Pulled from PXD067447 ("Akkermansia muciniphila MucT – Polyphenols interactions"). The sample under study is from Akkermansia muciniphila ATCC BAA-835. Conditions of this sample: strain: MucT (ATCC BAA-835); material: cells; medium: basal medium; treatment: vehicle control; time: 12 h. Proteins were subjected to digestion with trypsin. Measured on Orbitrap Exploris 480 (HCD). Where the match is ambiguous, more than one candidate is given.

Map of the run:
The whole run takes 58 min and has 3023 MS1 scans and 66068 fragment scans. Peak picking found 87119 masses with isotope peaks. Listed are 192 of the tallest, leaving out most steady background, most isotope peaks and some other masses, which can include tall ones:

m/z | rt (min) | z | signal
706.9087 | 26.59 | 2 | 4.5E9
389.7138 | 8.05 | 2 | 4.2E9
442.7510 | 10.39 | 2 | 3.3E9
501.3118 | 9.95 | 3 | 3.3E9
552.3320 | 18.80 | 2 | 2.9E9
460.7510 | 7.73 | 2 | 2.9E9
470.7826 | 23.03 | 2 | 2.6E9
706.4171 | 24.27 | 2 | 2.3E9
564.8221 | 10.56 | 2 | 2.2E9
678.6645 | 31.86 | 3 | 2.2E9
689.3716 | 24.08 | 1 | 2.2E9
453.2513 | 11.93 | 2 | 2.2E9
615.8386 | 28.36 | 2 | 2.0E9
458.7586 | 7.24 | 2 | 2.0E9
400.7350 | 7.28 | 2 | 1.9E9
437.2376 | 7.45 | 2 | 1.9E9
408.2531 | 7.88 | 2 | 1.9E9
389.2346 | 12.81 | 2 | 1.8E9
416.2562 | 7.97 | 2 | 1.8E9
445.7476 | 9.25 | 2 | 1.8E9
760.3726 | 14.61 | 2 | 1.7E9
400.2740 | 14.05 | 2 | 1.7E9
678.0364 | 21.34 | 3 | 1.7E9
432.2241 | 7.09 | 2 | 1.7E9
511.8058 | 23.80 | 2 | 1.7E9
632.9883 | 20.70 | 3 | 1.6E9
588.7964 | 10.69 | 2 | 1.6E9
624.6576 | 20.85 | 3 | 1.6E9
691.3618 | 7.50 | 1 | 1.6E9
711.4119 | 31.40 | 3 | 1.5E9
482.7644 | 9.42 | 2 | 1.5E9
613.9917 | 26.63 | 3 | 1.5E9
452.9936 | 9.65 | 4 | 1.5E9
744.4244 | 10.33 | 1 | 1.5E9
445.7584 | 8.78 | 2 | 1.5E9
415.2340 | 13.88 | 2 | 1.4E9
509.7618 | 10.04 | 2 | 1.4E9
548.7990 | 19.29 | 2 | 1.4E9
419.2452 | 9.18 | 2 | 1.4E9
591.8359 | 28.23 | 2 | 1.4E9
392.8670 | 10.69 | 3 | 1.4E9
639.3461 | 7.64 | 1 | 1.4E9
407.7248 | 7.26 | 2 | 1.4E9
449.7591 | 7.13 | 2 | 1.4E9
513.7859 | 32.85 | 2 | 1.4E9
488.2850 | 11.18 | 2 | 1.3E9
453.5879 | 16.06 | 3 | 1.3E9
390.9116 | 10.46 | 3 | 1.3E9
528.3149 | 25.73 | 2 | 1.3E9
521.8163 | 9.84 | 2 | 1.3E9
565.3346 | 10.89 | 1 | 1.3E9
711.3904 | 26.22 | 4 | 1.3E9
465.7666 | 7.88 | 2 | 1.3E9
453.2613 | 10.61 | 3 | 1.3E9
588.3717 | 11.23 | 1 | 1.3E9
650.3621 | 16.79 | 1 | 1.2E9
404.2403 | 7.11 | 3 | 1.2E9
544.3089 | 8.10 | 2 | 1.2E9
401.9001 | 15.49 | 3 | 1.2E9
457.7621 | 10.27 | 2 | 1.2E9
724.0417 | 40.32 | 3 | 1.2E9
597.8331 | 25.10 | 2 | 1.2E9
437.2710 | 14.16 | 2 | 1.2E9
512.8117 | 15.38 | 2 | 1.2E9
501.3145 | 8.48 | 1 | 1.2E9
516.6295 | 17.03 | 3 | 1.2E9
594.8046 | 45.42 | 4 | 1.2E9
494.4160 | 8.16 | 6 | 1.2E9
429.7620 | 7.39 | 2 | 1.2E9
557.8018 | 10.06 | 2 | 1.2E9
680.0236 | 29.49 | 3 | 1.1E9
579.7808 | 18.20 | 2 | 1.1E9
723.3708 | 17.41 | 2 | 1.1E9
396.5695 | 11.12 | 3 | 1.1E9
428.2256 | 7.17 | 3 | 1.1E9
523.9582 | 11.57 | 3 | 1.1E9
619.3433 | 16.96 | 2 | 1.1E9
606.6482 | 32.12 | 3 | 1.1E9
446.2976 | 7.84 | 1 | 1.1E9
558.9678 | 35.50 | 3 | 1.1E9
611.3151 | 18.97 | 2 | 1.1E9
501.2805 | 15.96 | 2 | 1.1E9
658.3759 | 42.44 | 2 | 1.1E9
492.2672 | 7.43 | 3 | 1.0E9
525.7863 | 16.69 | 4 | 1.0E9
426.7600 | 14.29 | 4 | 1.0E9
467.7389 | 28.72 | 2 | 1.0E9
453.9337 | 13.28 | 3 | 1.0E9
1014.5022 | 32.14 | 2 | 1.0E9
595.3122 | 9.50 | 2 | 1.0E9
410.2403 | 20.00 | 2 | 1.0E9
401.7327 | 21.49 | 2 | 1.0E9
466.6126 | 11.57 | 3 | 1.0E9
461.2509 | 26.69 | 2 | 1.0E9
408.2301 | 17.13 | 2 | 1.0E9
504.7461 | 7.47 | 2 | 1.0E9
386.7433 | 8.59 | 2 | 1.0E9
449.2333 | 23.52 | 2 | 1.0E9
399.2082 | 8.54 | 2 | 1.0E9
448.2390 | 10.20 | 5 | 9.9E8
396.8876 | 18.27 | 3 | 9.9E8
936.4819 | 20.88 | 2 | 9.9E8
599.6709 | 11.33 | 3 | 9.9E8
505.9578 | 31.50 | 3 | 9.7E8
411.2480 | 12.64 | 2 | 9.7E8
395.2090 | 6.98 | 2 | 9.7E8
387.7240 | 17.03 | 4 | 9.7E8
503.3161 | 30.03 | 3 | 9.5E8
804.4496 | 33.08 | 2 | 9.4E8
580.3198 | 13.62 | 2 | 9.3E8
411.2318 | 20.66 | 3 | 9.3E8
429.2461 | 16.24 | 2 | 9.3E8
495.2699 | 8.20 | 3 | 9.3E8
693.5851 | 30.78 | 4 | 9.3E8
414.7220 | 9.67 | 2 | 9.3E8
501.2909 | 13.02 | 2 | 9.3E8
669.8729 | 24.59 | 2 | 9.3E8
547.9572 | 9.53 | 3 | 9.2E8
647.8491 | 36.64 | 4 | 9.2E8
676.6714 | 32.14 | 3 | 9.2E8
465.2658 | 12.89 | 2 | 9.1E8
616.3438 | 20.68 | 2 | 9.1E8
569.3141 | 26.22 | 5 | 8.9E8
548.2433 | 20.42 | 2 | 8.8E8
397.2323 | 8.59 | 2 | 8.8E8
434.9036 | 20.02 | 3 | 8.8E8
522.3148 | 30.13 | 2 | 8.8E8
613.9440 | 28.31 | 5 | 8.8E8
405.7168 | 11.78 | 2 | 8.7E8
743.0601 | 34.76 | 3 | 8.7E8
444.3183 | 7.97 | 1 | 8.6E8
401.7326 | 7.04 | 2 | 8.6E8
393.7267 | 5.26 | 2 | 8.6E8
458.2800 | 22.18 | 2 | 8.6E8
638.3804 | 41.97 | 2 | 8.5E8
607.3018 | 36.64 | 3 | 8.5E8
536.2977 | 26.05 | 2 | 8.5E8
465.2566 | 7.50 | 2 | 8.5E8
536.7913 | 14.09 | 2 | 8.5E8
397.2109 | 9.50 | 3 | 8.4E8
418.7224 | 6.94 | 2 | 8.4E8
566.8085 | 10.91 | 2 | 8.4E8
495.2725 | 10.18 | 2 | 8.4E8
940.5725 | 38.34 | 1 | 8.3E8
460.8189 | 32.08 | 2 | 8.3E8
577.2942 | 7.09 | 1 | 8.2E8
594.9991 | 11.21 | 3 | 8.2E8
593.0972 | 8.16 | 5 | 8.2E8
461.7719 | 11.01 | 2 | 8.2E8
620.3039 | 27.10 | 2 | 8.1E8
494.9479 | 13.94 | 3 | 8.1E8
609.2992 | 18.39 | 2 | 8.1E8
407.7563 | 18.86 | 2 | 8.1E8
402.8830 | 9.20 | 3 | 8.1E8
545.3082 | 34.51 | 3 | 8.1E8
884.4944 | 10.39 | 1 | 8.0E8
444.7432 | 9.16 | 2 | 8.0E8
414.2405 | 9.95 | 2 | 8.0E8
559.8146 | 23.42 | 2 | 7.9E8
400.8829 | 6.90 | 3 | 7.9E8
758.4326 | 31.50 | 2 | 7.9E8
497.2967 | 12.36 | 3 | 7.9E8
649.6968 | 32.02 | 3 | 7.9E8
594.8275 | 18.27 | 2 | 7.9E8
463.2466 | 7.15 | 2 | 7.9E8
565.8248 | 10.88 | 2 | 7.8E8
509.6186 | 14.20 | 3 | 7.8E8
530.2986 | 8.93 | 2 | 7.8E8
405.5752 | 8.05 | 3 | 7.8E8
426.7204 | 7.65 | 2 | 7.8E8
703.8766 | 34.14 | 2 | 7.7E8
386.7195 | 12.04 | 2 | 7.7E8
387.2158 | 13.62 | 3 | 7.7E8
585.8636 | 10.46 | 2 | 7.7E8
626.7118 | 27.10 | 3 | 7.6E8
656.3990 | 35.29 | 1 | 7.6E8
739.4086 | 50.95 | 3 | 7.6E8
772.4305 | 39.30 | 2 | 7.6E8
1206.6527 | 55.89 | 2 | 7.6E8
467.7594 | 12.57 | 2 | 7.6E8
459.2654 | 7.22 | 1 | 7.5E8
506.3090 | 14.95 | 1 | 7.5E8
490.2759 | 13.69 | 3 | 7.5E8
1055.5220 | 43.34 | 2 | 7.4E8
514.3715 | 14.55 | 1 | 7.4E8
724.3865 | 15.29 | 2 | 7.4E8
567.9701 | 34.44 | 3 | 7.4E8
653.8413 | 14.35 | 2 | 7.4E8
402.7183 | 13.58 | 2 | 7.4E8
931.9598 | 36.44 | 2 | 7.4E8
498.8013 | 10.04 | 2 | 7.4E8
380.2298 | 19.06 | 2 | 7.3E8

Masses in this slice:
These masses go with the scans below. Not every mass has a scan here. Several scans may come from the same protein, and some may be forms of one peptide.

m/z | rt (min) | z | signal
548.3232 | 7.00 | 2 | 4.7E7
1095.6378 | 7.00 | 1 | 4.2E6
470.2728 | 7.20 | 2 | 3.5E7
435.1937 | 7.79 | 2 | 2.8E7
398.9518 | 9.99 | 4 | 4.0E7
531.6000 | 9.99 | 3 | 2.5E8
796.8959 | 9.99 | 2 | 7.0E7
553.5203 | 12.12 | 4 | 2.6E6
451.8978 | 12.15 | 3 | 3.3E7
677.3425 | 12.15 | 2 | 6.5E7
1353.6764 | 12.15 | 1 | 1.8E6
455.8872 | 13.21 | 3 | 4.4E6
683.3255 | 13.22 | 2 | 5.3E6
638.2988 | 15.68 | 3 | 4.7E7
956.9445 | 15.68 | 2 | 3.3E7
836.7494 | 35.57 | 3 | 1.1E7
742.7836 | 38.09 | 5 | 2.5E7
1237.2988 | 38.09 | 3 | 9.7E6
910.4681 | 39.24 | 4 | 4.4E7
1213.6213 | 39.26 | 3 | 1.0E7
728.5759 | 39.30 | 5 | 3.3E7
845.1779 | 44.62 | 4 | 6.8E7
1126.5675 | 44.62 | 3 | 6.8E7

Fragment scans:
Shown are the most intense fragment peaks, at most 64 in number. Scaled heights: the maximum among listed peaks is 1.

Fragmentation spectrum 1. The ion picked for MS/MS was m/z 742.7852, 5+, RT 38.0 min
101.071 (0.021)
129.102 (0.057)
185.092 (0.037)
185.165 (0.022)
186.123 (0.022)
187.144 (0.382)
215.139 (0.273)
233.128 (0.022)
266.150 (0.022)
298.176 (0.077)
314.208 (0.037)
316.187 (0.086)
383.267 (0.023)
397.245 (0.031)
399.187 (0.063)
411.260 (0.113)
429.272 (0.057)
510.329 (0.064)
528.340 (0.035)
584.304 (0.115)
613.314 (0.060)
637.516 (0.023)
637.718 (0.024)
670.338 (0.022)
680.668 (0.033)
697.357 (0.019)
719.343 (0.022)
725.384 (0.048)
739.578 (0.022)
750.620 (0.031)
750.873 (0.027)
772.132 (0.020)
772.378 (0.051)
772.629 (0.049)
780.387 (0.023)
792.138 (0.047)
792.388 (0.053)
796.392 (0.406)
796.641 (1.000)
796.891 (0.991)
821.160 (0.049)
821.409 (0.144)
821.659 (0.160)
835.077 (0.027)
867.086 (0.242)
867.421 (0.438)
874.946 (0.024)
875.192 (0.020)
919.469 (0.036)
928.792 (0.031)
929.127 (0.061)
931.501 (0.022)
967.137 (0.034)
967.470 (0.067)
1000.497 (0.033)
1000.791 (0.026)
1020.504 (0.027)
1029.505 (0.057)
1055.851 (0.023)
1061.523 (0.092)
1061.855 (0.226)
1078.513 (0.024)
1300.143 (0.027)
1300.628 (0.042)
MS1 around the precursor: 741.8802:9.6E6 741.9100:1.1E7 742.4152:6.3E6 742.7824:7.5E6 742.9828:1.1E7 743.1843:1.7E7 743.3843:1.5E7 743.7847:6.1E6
Shortlist:
- TLTLVPSVDGKPYALDSDGNC[Propionamide]WRVYPFIERAR	less likely, 30%
- other	more likely than not, 70%
Source protein: Aminoglycoside phosphotransferase domain-containing protein (Amuc_0030, B2UL88), if the peptide is right
Fragment matches: 187.144 [a2], 215.139 [b2], 298.176 [b3-H2O], 314.208 [internal TLV], 316.187 [b3], 397.245 [internal LVPS], 399.187 [internal PSVD], 411.260 [b4-H2O], 429.272 [b4], 510.329 [b5-H2O], 528.340 [b5], 584.304 [internal PSVDGK], 613.314 [y14+++], 680.668 [y16+++], 780.387 [y19+++], 867.086 [y21+++], 867.421 [y21+++ 13C], 919.469 [y14++], 928.792 [y23+++], 929.127 [y23+++ 13C], 967.137 [y24+++], 967.470 [y24+++ 13C], 1020.504 [y16++], 1061.523 [y27+++], 1061.855 [y27+++ 13C], 1300.143 [y21++]

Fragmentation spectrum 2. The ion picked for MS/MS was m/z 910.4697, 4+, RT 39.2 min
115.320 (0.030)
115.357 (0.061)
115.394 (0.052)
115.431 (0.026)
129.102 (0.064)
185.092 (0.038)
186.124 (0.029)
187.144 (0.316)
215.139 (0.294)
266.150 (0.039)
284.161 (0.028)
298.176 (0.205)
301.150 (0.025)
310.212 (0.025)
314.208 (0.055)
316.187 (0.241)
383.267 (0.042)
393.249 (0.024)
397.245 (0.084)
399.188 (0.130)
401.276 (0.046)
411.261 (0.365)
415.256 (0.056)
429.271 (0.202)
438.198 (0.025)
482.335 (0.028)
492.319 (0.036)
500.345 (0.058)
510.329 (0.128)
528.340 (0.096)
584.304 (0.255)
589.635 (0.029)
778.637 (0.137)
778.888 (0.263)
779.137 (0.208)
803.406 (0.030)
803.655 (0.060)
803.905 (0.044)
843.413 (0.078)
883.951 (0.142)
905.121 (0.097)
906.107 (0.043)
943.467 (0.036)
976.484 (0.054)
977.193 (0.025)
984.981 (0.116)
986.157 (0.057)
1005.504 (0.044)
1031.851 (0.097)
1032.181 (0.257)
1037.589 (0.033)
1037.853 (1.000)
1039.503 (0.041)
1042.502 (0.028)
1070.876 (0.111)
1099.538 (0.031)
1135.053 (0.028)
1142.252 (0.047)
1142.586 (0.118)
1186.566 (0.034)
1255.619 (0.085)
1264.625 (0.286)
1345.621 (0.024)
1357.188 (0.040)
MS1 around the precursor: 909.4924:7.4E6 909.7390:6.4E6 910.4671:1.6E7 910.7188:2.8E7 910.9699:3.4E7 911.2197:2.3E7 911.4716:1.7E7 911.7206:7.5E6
Shortlist:
- TLTLVPSVDGKPYALDSDGNCWRVYPFIERAR	highly likely, 90%
Source protein: Aminoglycoside phosphotransferase domain-containing protein (Amuc_0030, B2UL88)
Fragment matches: 185.092 [internal PS], 186.124 [internal GK], 187.144 [a2], 215.139 [b2], 266.150 [y4++], 284.161 [internal VPS], 298.176 [b3-H2O], 301.150 [internal DGK], 310.212 [internal LVP], 314.208 [internal TLV], 316.187 [b3], 397.245 [internal LVPS], 399.188 [internal PSVD], 401.276 [a4], 411.261 [b4-H2O], 429.271 [b4], 500.345 [a5], 510.329 [b5-H2O], 528.340 [b5], 584.304 [internal PSVDGK], 589.635 [y14+++], 843.413 [y21+++], 883.951 [y14++], 905.121 [y23+++], 943.467 [y24+++], 976.484 [y25+++], 984.981 [y16++], 1005.504 [y26+++], 1037.853 [y27+++], 1042.502 [y17++], 1070.876 [y28+++], 1142.252 [y30+++], 1142.586 [y30+++ 13C], 1255.619 [y21-H2O++], 1264.625 [y21++], 1357.188 [y23++]

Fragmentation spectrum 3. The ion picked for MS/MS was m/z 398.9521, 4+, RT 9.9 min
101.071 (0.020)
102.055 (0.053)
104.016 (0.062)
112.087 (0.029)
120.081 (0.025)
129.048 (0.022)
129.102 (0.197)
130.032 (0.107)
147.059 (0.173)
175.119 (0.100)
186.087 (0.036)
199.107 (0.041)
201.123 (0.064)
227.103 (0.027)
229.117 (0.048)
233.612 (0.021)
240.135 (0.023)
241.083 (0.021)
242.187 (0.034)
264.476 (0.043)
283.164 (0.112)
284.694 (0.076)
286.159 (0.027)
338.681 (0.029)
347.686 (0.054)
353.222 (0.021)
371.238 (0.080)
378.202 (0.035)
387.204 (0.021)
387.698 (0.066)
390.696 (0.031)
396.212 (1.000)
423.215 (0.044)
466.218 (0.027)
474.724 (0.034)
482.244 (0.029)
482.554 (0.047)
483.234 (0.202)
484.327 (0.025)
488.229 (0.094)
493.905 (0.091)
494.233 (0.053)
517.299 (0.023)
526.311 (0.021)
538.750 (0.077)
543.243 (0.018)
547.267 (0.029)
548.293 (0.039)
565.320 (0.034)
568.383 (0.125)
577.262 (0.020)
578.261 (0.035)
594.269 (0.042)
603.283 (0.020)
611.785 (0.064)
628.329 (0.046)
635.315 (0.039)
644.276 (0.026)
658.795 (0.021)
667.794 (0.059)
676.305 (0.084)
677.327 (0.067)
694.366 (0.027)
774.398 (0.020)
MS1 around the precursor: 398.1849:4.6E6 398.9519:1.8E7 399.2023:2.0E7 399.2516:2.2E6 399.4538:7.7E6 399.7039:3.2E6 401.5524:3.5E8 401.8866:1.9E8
Shortlist:
- LKEEQC[Propionamide]PEAYRR	highly likely, 90%
Source protein: Aminoglycoside phosphotransferase domain-containing protein (Amuc_0030, B2UL88)
Fragment matches: 101.071 [Q immonium], 102.055 [E immonium], 112.087 [R-NH3 immonium], 175.119 [y1], 199.107 [internal PE-CO], 227.103 [internal PE], 242.187 [b2], 264.476 [y6+++], 283.164 [y4++], 338.681 [y5-H2O++], 347.686 [y5++], 353.222 [b3-H2O], 387.204 [y6-H2O++], 387.698 [y6-NH3++], 396.212 [y6++], 474.724 [y7-NH3++], 483.234 [y7++], 493.905 [y11+++], 538.750 [y8-NH3++], 547.267 [y8++], 548.293 [y4-NH3], 565.320 [y4], 611.785 [y9++], 628.329 [b5], 667.794 [y10-NH3++], 676.305 [y10++], 694.366 [y5]

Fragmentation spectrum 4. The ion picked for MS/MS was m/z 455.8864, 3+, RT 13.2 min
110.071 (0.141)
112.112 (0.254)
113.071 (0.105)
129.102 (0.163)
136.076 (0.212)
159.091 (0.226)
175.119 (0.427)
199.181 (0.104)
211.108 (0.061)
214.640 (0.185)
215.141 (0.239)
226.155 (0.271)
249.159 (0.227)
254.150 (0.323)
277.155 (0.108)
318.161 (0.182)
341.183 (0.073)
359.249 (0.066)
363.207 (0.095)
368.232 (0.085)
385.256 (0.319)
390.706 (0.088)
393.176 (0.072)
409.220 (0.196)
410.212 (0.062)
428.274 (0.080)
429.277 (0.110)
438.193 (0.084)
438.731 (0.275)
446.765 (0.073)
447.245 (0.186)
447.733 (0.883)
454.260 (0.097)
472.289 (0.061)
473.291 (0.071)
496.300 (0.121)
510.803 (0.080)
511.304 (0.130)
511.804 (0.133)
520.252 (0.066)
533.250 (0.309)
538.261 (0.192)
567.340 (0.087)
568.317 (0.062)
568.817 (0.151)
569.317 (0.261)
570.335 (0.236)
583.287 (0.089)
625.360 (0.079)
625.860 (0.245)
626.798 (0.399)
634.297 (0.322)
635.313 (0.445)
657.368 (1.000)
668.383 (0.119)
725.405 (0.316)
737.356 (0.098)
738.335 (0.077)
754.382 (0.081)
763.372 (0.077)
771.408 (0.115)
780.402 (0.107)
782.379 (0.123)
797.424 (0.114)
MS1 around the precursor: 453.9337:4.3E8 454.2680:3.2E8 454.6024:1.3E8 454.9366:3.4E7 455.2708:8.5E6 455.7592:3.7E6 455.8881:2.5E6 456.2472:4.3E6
Shortlist:
- LKEEQCPEAYR	almost certain, 99%
Source protein: Aminoglycoside phosphotransferase domain-containing protein (Amuc_0030, B2UL88)
Fragment matches: 136.076 [Y immonium], 175.119 [y1], 318.161 [y5++], 409.220 [y3], 520.252 [y4-H2O], 538.261 [y4], 635.313 [y5]

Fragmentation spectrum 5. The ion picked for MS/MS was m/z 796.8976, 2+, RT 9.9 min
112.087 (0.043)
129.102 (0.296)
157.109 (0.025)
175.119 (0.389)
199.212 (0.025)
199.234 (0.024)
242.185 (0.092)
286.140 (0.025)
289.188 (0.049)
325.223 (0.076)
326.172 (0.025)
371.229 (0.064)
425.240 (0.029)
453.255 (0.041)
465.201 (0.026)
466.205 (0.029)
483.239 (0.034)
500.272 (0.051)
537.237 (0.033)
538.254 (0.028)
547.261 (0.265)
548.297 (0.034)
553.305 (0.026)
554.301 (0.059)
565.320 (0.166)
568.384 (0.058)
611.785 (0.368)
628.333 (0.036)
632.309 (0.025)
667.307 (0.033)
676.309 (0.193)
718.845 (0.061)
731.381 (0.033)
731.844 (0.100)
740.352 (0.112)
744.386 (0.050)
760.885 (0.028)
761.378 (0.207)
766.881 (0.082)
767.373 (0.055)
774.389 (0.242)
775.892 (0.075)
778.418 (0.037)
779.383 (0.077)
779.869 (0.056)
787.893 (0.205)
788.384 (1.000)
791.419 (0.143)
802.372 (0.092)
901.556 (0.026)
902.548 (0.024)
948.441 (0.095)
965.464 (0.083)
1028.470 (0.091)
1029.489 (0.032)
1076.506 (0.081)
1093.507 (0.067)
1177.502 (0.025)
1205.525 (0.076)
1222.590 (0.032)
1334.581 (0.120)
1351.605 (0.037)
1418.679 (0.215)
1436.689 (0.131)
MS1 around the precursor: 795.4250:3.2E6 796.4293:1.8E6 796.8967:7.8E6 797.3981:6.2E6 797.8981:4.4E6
The same neutral mass as scan 3, in a different charge state and at about the same time. Shared peaks include that scan's b2, b5, y1, y4, y7++, y8++, y9++ and y10++.
Shortlist:
- LKEEQC[Propionamide]PEAYRR	highly likely, 90%
Source protein: Aminoglycoside phosphotransferase domain-containing protein (Amuc_0030, B2UL88)
Fragment matches: 112.087 [R-NH3 immonium], 157.109 [y1-H2O], 175.119 [y1], 242.185 [b2], 371.229 [b3], 483.239 [y7++], 500.272 [b4], 538.254 [y8-H2O++], 547.261 [y8++], 548.297 [y4-NH3], 565.320 [y4], 611.785 [y9++], 628.333 [b5], 667.307 [y10-H2O++], 676.309 [y10++], 731.844 [y11-NH3++], 740.352 [y11++], 774.389 [y6-NH3], 787.893 [prec-H2O++], 788.384 [prec-NH3++], 791.419 [y6], 802.372 [b6], 948.441 [y7-NH3], 965.464 [y7], 1028.470 [b8], 1076.506 [y8-NH3], 1093.507 [y8], 1205.525 [y9-NH3], 1334.581 [y10-NH3], 1351.605 [y10], 1418.679 [b11]

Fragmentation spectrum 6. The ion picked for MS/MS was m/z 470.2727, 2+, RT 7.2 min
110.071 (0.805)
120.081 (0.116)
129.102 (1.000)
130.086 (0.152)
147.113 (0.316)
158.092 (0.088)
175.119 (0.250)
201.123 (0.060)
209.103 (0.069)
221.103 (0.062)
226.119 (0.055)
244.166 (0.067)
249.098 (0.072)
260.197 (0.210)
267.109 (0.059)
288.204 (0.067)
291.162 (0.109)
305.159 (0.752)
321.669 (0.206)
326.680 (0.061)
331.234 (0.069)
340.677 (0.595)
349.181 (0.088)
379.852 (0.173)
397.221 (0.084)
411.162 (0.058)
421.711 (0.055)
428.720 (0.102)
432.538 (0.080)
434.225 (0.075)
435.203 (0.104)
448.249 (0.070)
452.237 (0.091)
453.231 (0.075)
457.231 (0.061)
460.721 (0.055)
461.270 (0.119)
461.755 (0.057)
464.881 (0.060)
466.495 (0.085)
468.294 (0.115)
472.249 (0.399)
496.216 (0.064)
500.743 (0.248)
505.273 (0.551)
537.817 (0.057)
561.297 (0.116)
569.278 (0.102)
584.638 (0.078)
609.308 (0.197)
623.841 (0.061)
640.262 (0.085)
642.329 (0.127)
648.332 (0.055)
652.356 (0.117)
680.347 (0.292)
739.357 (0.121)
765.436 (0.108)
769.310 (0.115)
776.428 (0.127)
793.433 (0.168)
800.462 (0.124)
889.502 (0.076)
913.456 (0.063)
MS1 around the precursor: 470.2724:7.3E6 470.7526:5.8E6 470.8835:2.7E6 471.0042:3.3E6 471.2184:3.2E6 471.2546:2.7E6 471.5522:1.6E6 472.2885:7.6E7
Shortlist:
- RVTDHALK	highly likely, 95%
Source protein: Aminoglycoside phosphotransferase domain-containing protein (Amuc_0030, B2UL88)
Fragment matches: 110.071 [H immonium], 129.102 [y1-H2O], 130.086 [y1-NH3], 147.113 [y1], 201.123 [internal VT], 209.103 [internal HA], 260.197 [y2], 305.159 [b5++], 331.234 [y3], 340.677 [b6++], 397.221 [b7++], 461.270 [prec-H2O++], 461.755 [prec-NH3++], 468.294 [y4], 472.249 [b4], 609.308 [b5], 652.356 [a6], 680.347 [b6], 765.436 [a7], 793.433 [b7]

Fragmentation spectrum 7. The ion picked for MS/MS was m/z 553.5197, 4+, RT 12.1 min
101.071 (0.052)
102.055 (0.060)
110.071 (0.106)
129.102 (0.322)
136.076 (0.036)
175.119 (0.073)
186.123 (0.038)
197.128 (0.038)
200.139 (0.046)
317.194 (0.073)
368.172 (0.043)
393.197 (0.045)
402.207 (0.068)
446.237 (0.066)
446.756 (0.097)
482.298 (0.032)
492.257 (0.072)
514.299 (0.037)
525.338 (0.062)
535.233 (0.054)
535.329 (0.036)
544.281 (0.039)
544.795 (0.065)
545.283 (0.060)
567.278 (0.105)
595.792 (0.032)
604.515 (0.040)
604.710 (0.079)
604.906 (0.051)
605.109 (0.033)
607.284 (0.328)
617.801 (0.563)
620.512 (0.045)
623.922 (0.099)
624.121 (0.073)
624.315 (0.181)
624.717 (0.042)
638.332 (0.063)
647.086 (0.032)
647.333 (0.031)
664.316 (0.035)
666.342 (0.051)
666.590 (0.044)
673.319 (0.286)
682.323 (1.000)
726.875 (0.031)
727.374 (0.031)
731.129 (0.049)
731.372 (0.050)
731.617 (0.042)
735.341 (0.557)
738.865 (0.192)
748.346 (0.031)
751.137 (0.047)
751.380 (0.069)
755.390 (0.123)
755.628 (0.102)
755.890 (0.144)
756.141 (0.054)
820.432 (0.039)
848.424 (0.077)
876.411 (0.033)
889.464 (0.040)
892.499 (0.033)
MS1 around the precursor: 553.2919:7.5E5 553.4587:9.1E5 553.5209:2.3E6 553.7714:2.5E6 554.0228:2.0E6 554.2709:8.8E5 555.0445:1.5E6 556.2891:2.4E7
Shortlist:
- ARTYDQIETTRQC[Propionamide]QEAAR	more likely than not, 70%
- other	less likely, 30%
Source protein: Aminoglycoside phosphotransferase domain-containing protein (Amuc_0030, B2UL88), if the peptide is right
Fragment matches: 101.071 [Q immonium], 102.055 [E immonium], 136.076 [Y immonium], 175.119 [y1], 317.194 [y3], 368.172 [b6++], 446.237 [y4], 492.257 [b4], 567.278 [y9++], 607.284 [b5], 617.801 [y10++], 673.319 [y11-H2O++], 682.323 [y11++], 735.341 [b6], 738.865 [y12++], 748.346 [y6], 820.432 [a7], 848.424 [b7]

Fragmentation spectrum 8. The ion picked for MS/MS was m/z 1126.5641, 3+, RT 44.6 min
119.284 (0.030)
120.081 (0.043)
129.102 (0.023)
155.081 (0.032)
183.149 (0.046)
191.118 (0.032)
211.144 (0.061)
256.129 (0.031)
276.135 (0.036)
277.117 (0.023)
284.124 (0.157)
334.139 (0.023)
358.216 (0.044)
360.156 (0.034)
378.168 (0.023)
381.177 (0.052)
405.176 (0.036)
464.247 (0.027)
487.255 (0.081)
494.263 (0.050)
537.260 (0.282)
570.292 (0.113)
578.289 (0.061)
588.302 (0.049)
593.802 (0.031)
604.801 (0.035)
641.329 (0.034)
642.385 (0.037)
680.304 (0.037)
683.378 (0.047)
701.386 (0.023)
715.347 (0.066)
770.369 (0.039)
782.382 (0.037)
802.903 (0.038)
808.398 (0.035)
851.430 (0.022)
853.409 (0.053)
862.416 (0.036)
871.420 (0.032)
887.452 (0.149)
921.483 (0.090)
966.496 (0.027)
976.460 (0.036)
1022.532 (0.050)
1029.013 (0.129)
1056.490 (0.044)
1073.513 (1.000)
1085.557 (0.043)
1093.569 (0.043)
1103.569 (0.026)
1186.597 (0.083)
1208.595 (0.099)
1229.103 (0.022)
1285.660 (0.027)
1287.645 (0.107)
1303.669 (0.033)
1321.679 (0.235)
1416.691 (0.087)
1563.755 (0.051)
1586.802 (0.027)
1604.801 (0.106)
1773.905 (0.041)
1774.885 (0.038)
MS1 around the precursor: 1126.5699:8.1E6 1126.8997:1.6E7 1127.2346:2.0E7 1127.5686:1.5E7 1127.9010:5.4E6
Shortlist:
- AFGEFQKLTADLPGEPLFETIPNFHNTTSR	almost certain, 99%
Source protein: Aminoglycoside phosphotransferase domain-containing protein (Amuc_0030, B2UL88)
Fragment matches: 120.081 [F immonium], 155.081 [internal PG], 183.149 [internal LP-CO], 191.118 [a2], 211.144 [internal LP], 276.135 [b3], 277.117 [internal EF], 284.124 [internal PGE], 334.139 [internal FGE], 358.216 [internal PLF], 360.156 [internal FET-H2O], 378.168 [internal FET], 381.177 [internal PGEP], 405.176 [b4], 464.247 [y4], 487.255 [internal EPLF], 494.263 [internal PGEPL], 537.260 [y9++], 578.289 [y5], 588.302 [internal PLFET], 593.802 [y10++], 604.801 [b11++], 641.329 [internal PGEPLF], 680.304 [b6], 701.386 [internal PLFETI], 715.347 [y6], 782.382 [y13++], 802.903 [b15++], 808.398 [b7], 851.430 [b16++], 862.416 [y7], 887.452 [y15++], 921.483 [b8], 976.460 [y8], 1022.532 [b9], 1029.013 [y18++], 1056.490 [y9-NH3], 1073.513 [y9], 1085.557 [y19++], 1093.569 [b10], 1186.597 [y10], 1208.595 [b11], 1229.103 [y22++], 1285.660 [y23++], 1287.645 [y11], 1303.669 [b12-H2O], 1321.679 [b12], 1416.691 [y12], 1563.755 [y13], 1604.801 [b15], 1773.905 [y15]

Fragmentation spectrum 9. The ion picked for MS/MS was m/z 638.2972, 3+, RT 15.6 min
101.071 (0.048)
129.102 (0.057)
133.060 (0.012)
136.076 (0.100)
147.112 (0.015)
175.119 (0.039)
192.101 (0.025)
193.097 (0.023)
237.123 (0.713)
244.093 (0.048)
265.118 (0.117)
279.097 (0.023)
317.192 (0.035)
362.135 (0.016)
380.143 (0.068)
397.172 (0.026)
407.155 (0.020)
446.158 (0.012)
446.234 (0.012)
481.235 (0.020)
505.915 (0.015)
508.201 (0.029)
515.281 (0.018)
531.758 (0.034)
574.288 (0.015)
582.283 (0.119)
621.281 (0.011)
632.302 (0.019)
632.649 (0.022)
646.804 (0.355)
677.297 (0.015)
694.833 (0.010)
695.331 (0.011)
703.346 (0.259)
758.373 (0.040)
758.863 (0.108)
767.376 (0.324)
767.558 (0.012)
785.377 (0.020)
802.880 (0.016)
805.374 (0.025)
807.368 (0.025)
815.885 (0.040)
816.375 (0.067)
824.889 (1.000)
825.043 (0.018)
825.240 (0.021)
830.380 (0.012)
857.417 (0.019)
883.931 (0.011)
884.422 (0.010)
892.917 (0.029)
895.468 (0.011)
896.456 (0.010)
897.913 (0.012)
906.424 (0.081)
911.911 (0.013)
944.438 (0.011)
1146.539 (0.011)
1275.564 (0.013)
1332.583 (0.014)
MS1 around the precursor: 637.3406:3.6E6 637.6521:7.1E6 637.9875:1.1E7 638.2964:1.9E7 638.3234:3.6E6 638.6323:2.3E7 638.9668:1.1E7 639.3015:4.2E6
Shortlist:
- TYDQIETTRQCQEAAR	almost certain, 99%
Source protein: Aminoglycoside phosphotransferase domain-containing protein (Amuc_0030, B2UL88)
Fragment matches: 101.071 [Q immonium], 136.076 [Y immonium], 175.119 [y1], 237.123 [a2], 244.093 [internal DQ], 265.118 [b2], 279.097 [internal YD], 317.192 [y3], 362.135 [b3-H2O], 380.143 [b3], 407.155 [internal YDQ], 446.234 [y4], 481.235 [y8++], 508.201 [b4], 531.758 [y9++], 574.288 [y5], 582.283 [y10++], 621.281 [b5], 632.302 [prec-H2O+++], 646.804 [y11++], 677.297 [y6], 694.833 [y12-NH3++], 695.331 [y12-NH3++ 13C], 703.346 [y12++], 758.373 [y13-H2O++], 758.863 [y13-NH3++], 767.376 [y13++], 815.885 [y14-H2O++], 816.375 [y14-NH3++], 824.889 [y14++], 897.913 [y15-NH3++], 906.424 [y15++], 944.438 [y8-NH3], 1146.539 [y10-NH3], 1275.564 [y11-NH3]

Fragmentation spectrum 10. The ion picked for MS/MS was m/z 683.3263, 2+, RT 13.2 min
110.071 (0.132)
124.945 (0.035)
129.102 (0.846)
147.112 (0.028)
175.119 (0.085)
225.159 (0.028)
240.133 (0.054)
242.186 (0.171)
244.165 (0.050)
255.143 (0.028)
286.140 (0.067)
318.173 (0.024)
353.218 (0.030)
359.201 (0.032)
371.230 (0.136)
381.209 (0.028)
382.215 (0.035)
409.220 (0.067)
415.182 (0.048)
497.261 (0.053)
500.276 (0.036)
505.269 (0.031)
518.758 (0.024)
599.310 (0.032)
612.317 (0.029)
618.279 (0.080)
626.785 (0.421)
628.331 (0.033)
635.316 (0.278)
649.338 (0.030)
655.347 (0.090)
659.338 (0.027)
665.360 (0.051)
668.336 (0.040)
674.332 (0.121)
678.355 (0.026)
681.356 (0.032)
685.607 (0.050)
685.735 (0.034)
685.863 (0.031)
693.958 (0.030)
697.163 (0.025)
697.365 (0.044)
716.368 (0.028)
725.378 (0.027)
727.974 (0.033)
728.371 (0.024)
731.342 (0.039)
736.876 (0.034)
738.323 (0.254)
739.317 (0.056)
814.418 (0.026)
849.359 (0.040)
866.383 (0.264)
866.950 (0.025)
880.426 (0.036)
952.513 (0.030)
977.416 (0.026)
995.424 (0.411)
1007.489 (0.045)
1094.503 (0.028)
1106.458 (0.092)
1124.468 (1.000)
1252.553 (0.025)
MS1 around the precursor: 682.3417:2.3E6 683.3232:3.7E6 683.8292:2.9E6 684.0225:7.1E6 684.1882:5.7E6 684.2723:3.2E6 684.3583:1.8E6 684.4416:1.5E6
Same neutral mass as scan 4, at another charge and at about the same time. Recurring here: that scan's y1, y3 and y5.
Shortlist:
- LKEEQCPEAYR	almost certain, 99%
Source protein: Aminoglycoside phosphotransferase domain-containing protein (Amuc_0030, B2UL88)
Fragment matches: 175.119 [y1], 225.159 [b2-NH3], 242.186 [b2], 353.218 [b3-H2O], 371.230 [b3], 409.220 [y3], 500.276 [b4], 626.785 [y10++], 628.331 [b5], 635.316 [y5], 731.342 [b6], 738.323 [y6], 849.359 [y7-NH3], 866.383 [y7], 977.416 [y8-H2O], 995.424 [y8], 1106.458 [y9-H2O], 1124.468 [y9], 1252.553 [y10]

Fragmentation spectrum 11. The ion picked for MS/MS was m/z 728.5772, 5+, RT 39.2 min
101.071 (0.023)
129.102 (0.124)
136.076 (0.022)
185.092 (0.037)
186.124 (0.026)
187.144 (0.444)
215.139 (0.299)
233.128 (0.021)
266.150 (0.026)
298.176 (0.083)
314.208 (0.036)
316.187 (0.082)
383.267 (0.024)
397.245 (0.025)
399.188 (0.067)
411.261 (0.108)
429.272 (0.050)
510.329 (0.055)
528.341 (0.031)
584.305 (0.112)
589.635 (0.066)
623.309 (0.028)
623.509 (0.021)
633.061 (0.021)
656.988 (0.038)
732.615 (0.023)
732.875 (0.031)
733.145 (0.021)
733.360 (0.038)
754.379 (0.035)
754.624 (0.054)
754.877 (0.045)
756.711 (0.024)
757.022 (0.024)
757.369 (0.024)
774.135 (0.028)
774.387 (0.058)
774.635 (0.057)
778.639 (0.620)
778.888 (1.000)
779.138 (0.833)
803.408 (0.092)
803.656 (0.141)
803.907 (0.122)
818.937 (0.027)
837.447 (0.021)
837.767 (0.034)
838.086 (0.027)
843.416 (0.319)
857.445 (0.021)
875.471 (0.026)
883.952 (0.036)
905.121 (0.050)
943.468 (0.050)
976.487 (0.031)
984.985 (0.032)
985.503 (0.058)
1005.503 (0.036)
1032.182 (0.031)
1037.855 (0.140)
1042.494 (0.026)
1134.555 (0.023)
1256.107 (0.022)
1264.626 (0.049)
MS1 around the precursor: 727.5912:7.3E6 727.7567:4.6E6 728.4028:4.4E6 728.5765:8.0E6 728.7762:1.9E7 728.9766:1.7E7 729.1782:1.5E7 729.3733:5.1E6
Same neutral mass as scan 2, at another charge and at about the same time. Recurring here: that scan's y17++, y21++, y21+++, y23+++, y24+++, y25+++, y26+++ and y27+++.
Shortlist:
- TLTLVPSVDGKPYALDSDGNCWRVYPFIERAR	highly likely, 90%
Source protein: Aminoglycoside phosphotransferase domain-containing protein (Amuc_0030, B2UL88)
Fragment matches: 136.076 [Y immonium], 187.144 [a2], 215.139 [b2], 266.150 [y4++], 298.176 [b3-H2O], 314.208 [internal TLV], 316.187 [b3], 397.245 [internal LVPS], 399.188 [internal PSVD], 411.261 [b4-H2O], 429.272 [b4], 510.329 [b5-H2O], 528.341 [b5], 584.305 [internal PSVDGK], 589.635 [y14+++], 656.988 [y16+++], 756.711 [y19+++], 843.416 [y21+++], 883.952 [y14++], 905.121 [y23+++], 943.468 [y24+++], 976.487 [y25+++], 984.985 [y16++], 1005.503 [y26+++], 1037.855 [y27+++], 1042.494 [y17++], 1134.555 [y19++], 1256.107 [y21-NH3++], 1264.626 [y21++]

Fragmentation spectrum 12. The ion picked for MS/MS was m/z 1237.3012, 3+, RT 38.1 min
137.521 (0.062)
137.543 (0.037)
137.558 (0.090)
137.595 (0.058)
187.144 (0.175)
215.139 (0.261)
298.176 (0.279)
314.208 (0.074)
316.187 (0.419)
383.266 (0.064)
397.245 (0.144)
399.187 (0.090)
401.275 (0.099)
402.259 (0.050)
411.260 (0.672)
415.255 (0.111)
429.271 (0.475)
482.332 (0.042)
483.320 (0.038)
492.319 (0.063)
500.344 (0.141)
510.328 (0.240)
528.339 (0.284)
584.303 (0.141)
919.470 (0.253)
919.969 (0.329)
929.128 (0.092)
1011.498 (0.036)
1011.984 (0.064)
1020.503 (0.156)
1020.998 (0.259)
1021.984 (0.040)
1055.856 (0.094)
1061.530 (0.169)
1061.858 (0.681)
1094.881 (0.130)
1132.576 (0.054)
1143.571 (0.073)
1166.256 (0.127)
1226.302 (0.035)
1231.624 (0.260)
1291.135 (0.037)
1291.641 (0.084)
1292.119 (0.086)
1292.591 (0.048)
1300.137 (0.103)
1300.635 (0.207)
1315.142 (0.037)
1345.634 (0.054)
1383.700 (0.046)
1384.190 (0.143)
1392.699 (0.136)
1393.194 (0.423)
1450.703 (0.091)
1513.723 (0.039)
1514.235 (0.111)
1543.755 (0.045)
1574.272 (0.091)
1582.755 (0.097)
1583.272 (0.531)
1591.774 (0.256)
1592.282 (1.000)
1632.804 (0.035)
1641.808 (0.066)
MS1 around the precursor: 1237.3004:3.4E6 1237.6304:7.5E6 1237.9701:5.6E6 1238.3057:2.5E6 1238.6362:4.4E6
Shortlist:
- TLTLVPSVDGKPYALDSDGNC[Propionamide]WRVYPFIERAR	less likely, 30%
- other	more likely than not, 70%
Source protein: Aminoglycoside phosphotransferase domain-containing protein (Amuc_0030, B2UL88), if the peptide is right
Fragment matches: 187.144 [a2], 215.139 [b2], 298.176 [b3-H2O], 314.208 [internal TLV], 316.187 [b3], 397.245 [internal LVPS], 399.187 [internal PSVD], 401.275 [a4], 402.259 [y3], 411.260 [b4-H2O], 429.271 [b4], 500.344 [a5], 510.328 [b5-H2O], 528.339 [b5], 584.303 [internal PSVDGK], 919.470 [y14++], 919.969 [y14++ 13C], 1011.498 [y16-H2O++], 1011.984 [y16-NH3++], 1020.503 [y16++], 1020.998 [y16++ 13C], 1231.624 [prec-NH3+++], 1291.135 [y21-H2O++], 1291.641 [y21-H2O++ 13C], 1300.137 [y21++], 1300.635 [y21++ 13C], 1383.700 [y23-H2O++], 1384.190 [y23-NH3++], 1392.699 [y23++], 1393.194 [y23++ 13C], 1582.755 [y27-H2O++], 1583.272 [y27-NH3++], 1591.774 [y27++], 1632.804 [y28-NH3++]

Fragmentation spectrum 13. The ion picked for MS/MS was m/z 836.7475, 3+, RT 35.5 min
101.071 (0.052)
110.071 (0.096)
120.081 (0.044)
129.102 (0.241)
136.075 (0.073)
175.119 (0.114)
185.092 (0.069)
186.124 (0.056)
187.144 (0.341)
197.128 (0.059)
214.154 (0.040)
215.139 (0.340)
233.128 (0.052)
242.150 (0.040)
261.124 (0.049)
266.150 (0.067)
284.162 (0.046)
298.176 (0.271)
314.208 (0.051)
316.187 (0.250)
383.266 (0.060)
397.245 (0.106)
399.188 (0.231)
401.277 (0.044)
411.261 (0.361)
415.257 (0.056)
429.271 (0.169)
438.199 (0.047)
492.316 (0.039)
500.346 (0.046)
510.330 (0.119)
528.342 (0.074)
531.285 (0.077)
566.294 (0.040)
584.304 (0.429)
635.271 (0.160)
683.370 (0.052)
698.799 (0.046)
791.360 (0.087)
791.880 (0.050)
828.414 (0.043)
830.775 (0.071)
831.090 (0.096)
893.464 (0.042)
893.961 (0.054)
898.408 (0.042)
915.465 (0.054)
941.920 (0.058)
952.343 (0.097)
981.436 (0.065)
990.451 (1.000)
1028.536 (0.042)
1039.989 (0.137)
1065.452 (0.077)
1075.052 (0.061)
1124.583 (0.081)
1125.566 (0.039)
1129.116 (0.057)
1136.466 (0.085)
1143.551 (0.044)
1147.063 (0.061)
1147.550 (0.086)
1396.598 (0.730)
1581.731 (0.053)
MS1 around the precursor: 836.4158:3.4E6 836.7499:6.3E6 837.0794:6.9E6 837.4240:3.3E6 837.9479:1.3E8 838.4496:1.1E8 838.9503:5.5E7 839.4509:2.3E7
Shortlist:
- TLTLVPSVDGKPYALDSDGNCWR with an M+1 precursor	almost certain, 99%
Source protein: Aminoglycoside phosphotransferase domain-containing protein (Amuc_0030, B2UL88)
Fragment matches: 136.075 [Y immonium], 175.119 [y1], 185.092 [internal PS], 186.124 [internal GK], 187.144 [a2], 197.128 [b2-H2O], 215.139 [b2], 233.128 [internal PY-CO], 261.124 [internal PY], 266.150 [internal VPS-H2O], 284.162 [internal VPS], 298.176 [b3-H2O], 314.208 [internal TLV], 316.187 [b3], 397.245 [internal LVPS], 399.188 [internal PSVD], 401.277 [a4], 411.261 [b4-H2O], 429.271 [b4], 500.346 [a5], 510.330 [b5-H2O], 528.342 [b5], 584.304 [internal PSVDGK], 635.271 [y5], 698.799 [y12++], 791.360 [y14++], 898.408 [y16++], 941.920 [y17++], 952.343 [y8], 981.436 [y18-H2O++], 990.451 [y18++], 1039.989 [y19++], 1065.452 [y9], 1136.466 [y10], 1147.063 [y21++], 1396.598 [y12], 1581.731 [y14]

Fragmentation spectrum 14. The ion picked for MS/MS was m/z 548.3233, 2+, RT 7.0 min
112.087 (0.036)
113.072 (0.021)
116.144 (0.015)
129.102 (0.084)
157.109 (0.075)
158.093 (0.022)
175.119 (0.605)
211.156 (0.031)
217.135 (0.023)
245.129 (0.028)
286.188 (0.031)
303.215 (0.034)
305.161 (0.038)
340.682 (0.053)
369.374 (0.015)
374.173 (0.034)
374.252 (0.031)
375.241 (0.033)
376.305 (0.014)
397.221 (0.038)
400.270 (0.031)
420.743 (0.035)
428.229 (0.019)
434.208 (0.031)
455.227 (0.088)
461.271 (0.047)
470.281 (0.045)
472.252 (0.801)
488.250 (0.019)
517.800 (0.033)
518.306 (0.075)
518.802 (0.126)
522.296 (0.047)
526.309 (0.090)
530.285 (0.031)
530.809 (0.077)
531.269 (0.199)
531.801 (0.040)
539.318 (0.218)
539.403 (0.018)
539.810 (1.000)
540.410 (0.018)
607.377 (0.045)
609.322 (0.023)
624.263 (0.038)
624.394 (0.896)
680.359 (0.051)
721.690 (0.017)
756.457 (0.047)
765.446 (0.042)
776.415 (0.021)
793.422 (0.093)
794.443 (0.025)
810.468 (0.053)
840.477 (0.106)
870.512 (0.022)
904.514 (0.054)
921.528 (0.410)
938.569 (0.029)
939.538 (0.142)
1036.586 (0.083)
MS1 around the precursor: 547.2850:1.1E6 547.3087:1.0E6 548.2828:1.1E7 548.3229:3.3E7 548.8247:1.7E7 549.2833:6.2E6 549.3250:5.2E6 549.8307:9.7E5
Against scan 6, this peptide measures about 156.10 Da heavier. The peaks in common include that scan's b4, b5, b5++, b6, b6++, b7 and b7++. Moved by the same mass: that scan's y1 to 303.215 (y2 here), y4 to 624.394 (y5 here).
Shortlist:
- RVTDHALKR	almost certain, 99%
Source protein: Aminoglycoside phosphotransferase domain-containing protein (Amuc_0030, B2UL88)
Fragment matches: 112.087 [R-NH3 immonium], 157.109 [y1-H2O], 158.093 [y1-NH3], 175.119 [y1], 286.188 [y2-NH3], 303.215 [y2], 305.161 [b5++], 340.682 [b6++], 397.221 [b7++], 420.743 [y7++], 455.227 [b4-NH3], 461.271 [b8++], 470.281 [y8++], 472.252 [b4], 539.318 [prec-H2O++], 539.810 [prec-NH3++], 607.377 [y5-NH3], 609.322 [b5], 624.394 [y5], 680.359 [b6], 776.415 [b7-NH3], 793.422 [b7], 840.477 [y7], 904.514 [b8-NH3], 921.528 [b8], 939.538 [y8]

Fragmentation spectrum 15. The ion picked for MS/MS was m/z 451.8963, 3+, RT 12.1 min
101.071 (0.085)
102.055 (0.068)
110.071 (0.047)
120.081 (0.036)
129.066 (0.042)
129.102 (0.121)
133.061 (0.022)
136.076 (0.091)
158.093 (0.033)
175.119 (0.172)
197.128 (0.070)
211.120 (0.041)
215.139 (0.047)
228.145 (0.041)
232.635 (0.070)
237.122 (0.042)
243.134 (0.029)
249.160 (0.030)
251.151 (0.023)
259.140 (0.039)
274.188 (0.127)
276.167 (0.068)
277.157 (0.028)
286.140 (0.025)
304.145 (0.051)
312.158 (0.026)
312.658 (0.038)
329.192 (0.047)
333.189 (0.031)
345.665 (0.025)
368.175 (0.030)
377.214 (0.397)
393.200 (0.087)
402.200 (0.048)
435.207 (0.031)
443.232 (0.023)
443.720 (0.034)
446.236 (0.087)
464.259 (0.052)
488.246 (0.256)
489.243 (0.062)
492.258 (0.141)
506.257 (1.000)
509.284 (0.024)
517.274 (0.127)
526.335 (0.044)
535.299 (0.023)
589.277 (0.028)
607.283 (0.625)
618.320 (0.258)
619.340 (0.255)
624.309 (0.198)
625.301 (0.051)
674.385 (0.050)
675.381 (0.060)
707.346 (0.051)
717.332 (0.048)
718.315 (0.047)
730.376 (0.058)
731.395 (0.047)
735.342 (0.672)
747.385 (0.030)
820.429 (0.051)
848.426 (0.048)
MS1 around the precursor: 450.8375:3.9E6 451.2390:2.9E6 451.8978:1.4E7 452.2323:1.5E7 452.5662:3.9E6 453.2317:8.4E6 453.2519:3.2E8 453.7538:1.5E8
Shortlist:
- ARTYDQIETTR	almost certain, 99%
Source protein: Aminoglycoside phosphotransferase domain-containing protein (Amuc_0030, B2UL88)
Fragment matches: 101.071 [Q immonium], 102.055 [E immonium], 136.076 [Y immonium], 158.093 [y1-NH3], 175.119 [y1], 211.120 [b2-NH3], 215.139 [internal IE-CO], 228.145 [b2], 243.134 [internal IE], 259.140 [y2-NH3], 276.167 [y2], 304.145 [b5++], 329.192 [b3], 368.175 [b6++], 377.214 [y3], 464.259 [a4], 488.246 [y4-H2O], 489.243 [b8++], 492.258 [b4], 506.257 [y4], 589.277 [b5-H2O], 607.283 [b5], 619.340 [y5], 707.346 [a6], 717.332 [b6-H2O], 718.315 [b6-NH3], 730.376 [y6-NH3], 735.342 [b6], 820.429 [a7], 848.426 [b7]
Probably co-isolated: GDITAGDVR (2+), giving 274.188 [y2], 286.140 [b3], 446.236 [y4], 517.274 [y5], 618.320 [y6]

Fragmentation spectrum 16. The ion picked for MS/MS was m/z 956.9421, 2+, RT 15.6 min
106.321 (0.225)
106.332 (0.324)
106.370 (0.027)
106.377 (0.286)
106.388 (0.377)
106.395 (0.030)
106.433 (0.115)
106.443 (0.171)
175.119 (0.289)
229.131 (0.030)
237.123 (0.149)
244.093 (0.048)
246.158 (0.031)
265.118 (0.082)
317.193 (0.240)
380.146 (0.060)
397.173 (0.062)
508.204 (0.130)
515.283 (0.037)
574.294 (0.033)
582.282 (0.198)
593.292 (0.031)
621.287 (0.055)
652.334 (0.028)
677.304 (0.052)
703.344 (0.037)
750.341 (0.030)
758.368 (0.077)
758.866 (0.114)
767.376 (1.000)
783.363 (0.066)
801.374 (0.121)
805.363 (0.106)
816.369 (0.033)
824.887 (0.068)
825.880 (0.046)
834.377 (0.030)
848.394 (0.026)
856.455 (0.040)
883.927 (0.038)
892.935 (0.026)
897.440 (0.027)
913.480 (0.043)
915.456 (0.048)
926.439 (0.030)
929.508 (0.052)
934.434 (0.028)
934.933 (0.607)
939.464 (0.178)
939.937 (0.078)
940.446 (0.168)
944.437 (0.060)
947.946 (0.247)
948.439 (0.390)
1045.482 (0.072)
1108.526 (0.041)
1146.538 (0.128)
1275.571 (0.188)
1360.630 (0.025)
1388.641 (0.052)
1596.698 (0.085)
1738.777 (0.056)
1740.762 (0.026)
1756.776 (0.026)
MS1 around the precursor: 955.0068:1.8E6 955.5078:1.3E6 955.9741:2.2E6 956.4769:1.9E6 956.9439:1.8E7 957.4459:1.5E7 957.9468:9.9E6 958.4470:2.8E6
Same neutral mass as scan 9, at another charge and at about the same time. Shared peaks include scan 9's y1, y3, y5, y6, y10++, y12++, y13++ and y14++.
Shortlist:
- TYDQIETTRQCQEAAR	almost certain, 99%
Source protein: Aminoglycoside phosphotransferase domain-containing protein (Amuc_0030, B2UL88)
Fragment matches: 175.119 [y1], 229.131 [y2-NH3], 237.123 [a2], 244.093 [internal DQ], 246.158 [y2], 265.118 [b2], 317.193 [y3], 380.146 [b3], 508.204 [b4], 574.294 [y5], 582.282 [y10++], 593.292 [a5], 621.287 [b5], 677.304 [y6], 703.344 [y12++], 758.368 [y13-H2O++], 758.866 [y13-NH3++], 767.376 [y13++], 805.363 [y7], 816.369 [y14-NH3++], 824.887 [y14++], 834.377 [b14++], 944.437 [y8-NH3], 947.946 [prec-H2O++], 948.439 [prec-NH3++], 1045.482 [y9-NH3], 1108.526 [b9], 1146.538 [y10-NH3], 1275.571 [y11-NH3], 1596.698 [b13], 1738.777 [b15]

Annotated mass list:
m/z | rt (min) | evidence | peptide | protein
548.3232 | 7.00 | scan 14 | RVTDHALKR | Aminoglycoside phosphotransferase domain-containing protein (B2UL88)
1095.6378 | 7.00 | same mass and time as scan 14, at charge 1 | RVTDHALKR | Aminoglycoside phosphotransferase domain-containing protein (B2UL88)
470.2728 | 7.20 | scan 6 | RVTDHALK | Aminoglycoside phosphotransferase domain-containing protein (B2UL88)
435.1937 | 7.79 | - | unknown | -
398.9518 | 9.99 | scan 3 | LKEEQC[Propionamide]PEAYRR | Aminoglycoside phosphotransferase domain-containing protein (B2UL88)
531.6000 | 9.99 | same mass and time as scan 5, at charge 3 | LKEEQC[Propionamide]PEAYRR | Aminoglycoside phosphotransferase domain-containing protein (B2UL88)
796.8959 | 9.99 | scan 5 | LKEEQC[Propionamide]PEAYRR | Aminoglycoside phosphotransferase domain-containing protein (B2UL88)
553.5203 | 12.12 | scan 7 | ARTYDQIETTRQC[Propionamide]QEAAR (uncertain) | Aminoglycoside phosphotransferase domain-containing protein (B2UL88), if the peptide is right
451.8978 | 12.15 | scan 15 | ARTYDQIETTR | Aminoglycoside phosphotransferase domain-containing protein (B2UL88)
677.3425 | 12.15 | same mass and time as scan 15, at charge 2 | ARTYDQIETTR | Aminoglycoside phosphotransferase domain-containing protein (B2UL88)
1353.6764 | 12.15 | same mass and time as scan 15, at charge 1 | ARTYDQIETTR | Aminoglycoside phosphotransferase domain-containing protein (B2UL88)
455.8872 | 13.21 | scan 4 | LKEEQCPEAYR | Aminoglycoside phosphotransferase domain-containing protein (B2UL88)
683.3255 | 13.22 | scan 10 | LKEEQCPEAYR | Aminoglycoside phosphotransferase domain-containing protein (B2UL88)
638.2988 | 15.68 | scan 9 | TYDQIETTRQCQEAAR | Aminoglycoside phosphotransferase domain-containing protein (B2UL88)
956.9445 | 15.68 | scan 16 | TYDQIETTRQCQEAAR | Aminoglycoside phosphotransferase domain-containing protein (B2UL88)
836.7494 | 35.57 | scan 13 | TLTLVPSVDGKPYALDSDGNCWR with an M+1 precursor | Aminoglycoside phosphotransferase domain-containing protein (B2UL88)
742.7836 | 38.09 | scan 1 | TLTLVPSVDGKPYALDSDGNC[Propionamide]WRVYPFIERAR (only a guess) | Aminoglycoside phosphotransferase domain-containing protein (B2UL88), if the peptide is right
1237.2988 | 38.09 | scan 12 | TLTLVPSVDGKPYALDSDGNC[Propionamide]WRVYPFIERAR (only a guess) | Aminoglycoside phosphotransferase domain-containing protein (B2UL88), if the peptide is right
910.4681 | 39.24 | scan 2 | TLTLVPSVDGKPYALDSDGNCWRVYPFIERAR | Aminoglycoside phosphotransferase domain-containing protein (B2UL88)
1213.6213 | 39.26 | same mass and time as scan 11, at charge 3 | TLTLVPSVDGKPYALDSDGNCWRVYPFIERAR | Aminoglycoside phosphotransferase domain-containing protein (B2UL88)
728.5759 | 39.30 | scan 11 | TLTLVPSVDGKPYALDSDGNCWRVYPFIERAR | Aminoglycoside phosphotransferase domain-containing protein (B2UL88)
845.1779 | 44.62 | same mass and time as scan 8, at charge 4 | AFGEFQKLTADLPGEPLFETIPNFHNTTSR | Aminoglycoside phosphotransferase domain-containing protein (B2UL88)
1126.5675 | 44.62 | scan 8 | AFGEFQKLTADLPGEPLFETIPNFHNTTSR | Aminoglycoside phosphotransferase domain-containing protein (B2UL88)

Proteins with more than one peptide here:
- Scans 2, 3, 4, 5, 6, 8, 9, 10, 11, 13, 14, 15 and 16: 9 peptides of Aminoglycoside phosphotransferase domain-containing protein (Amuc_0030, B2UL88). These scans cover residues 67-165 of its 364 residues. Scans 1, 7 and 12 may belong here too.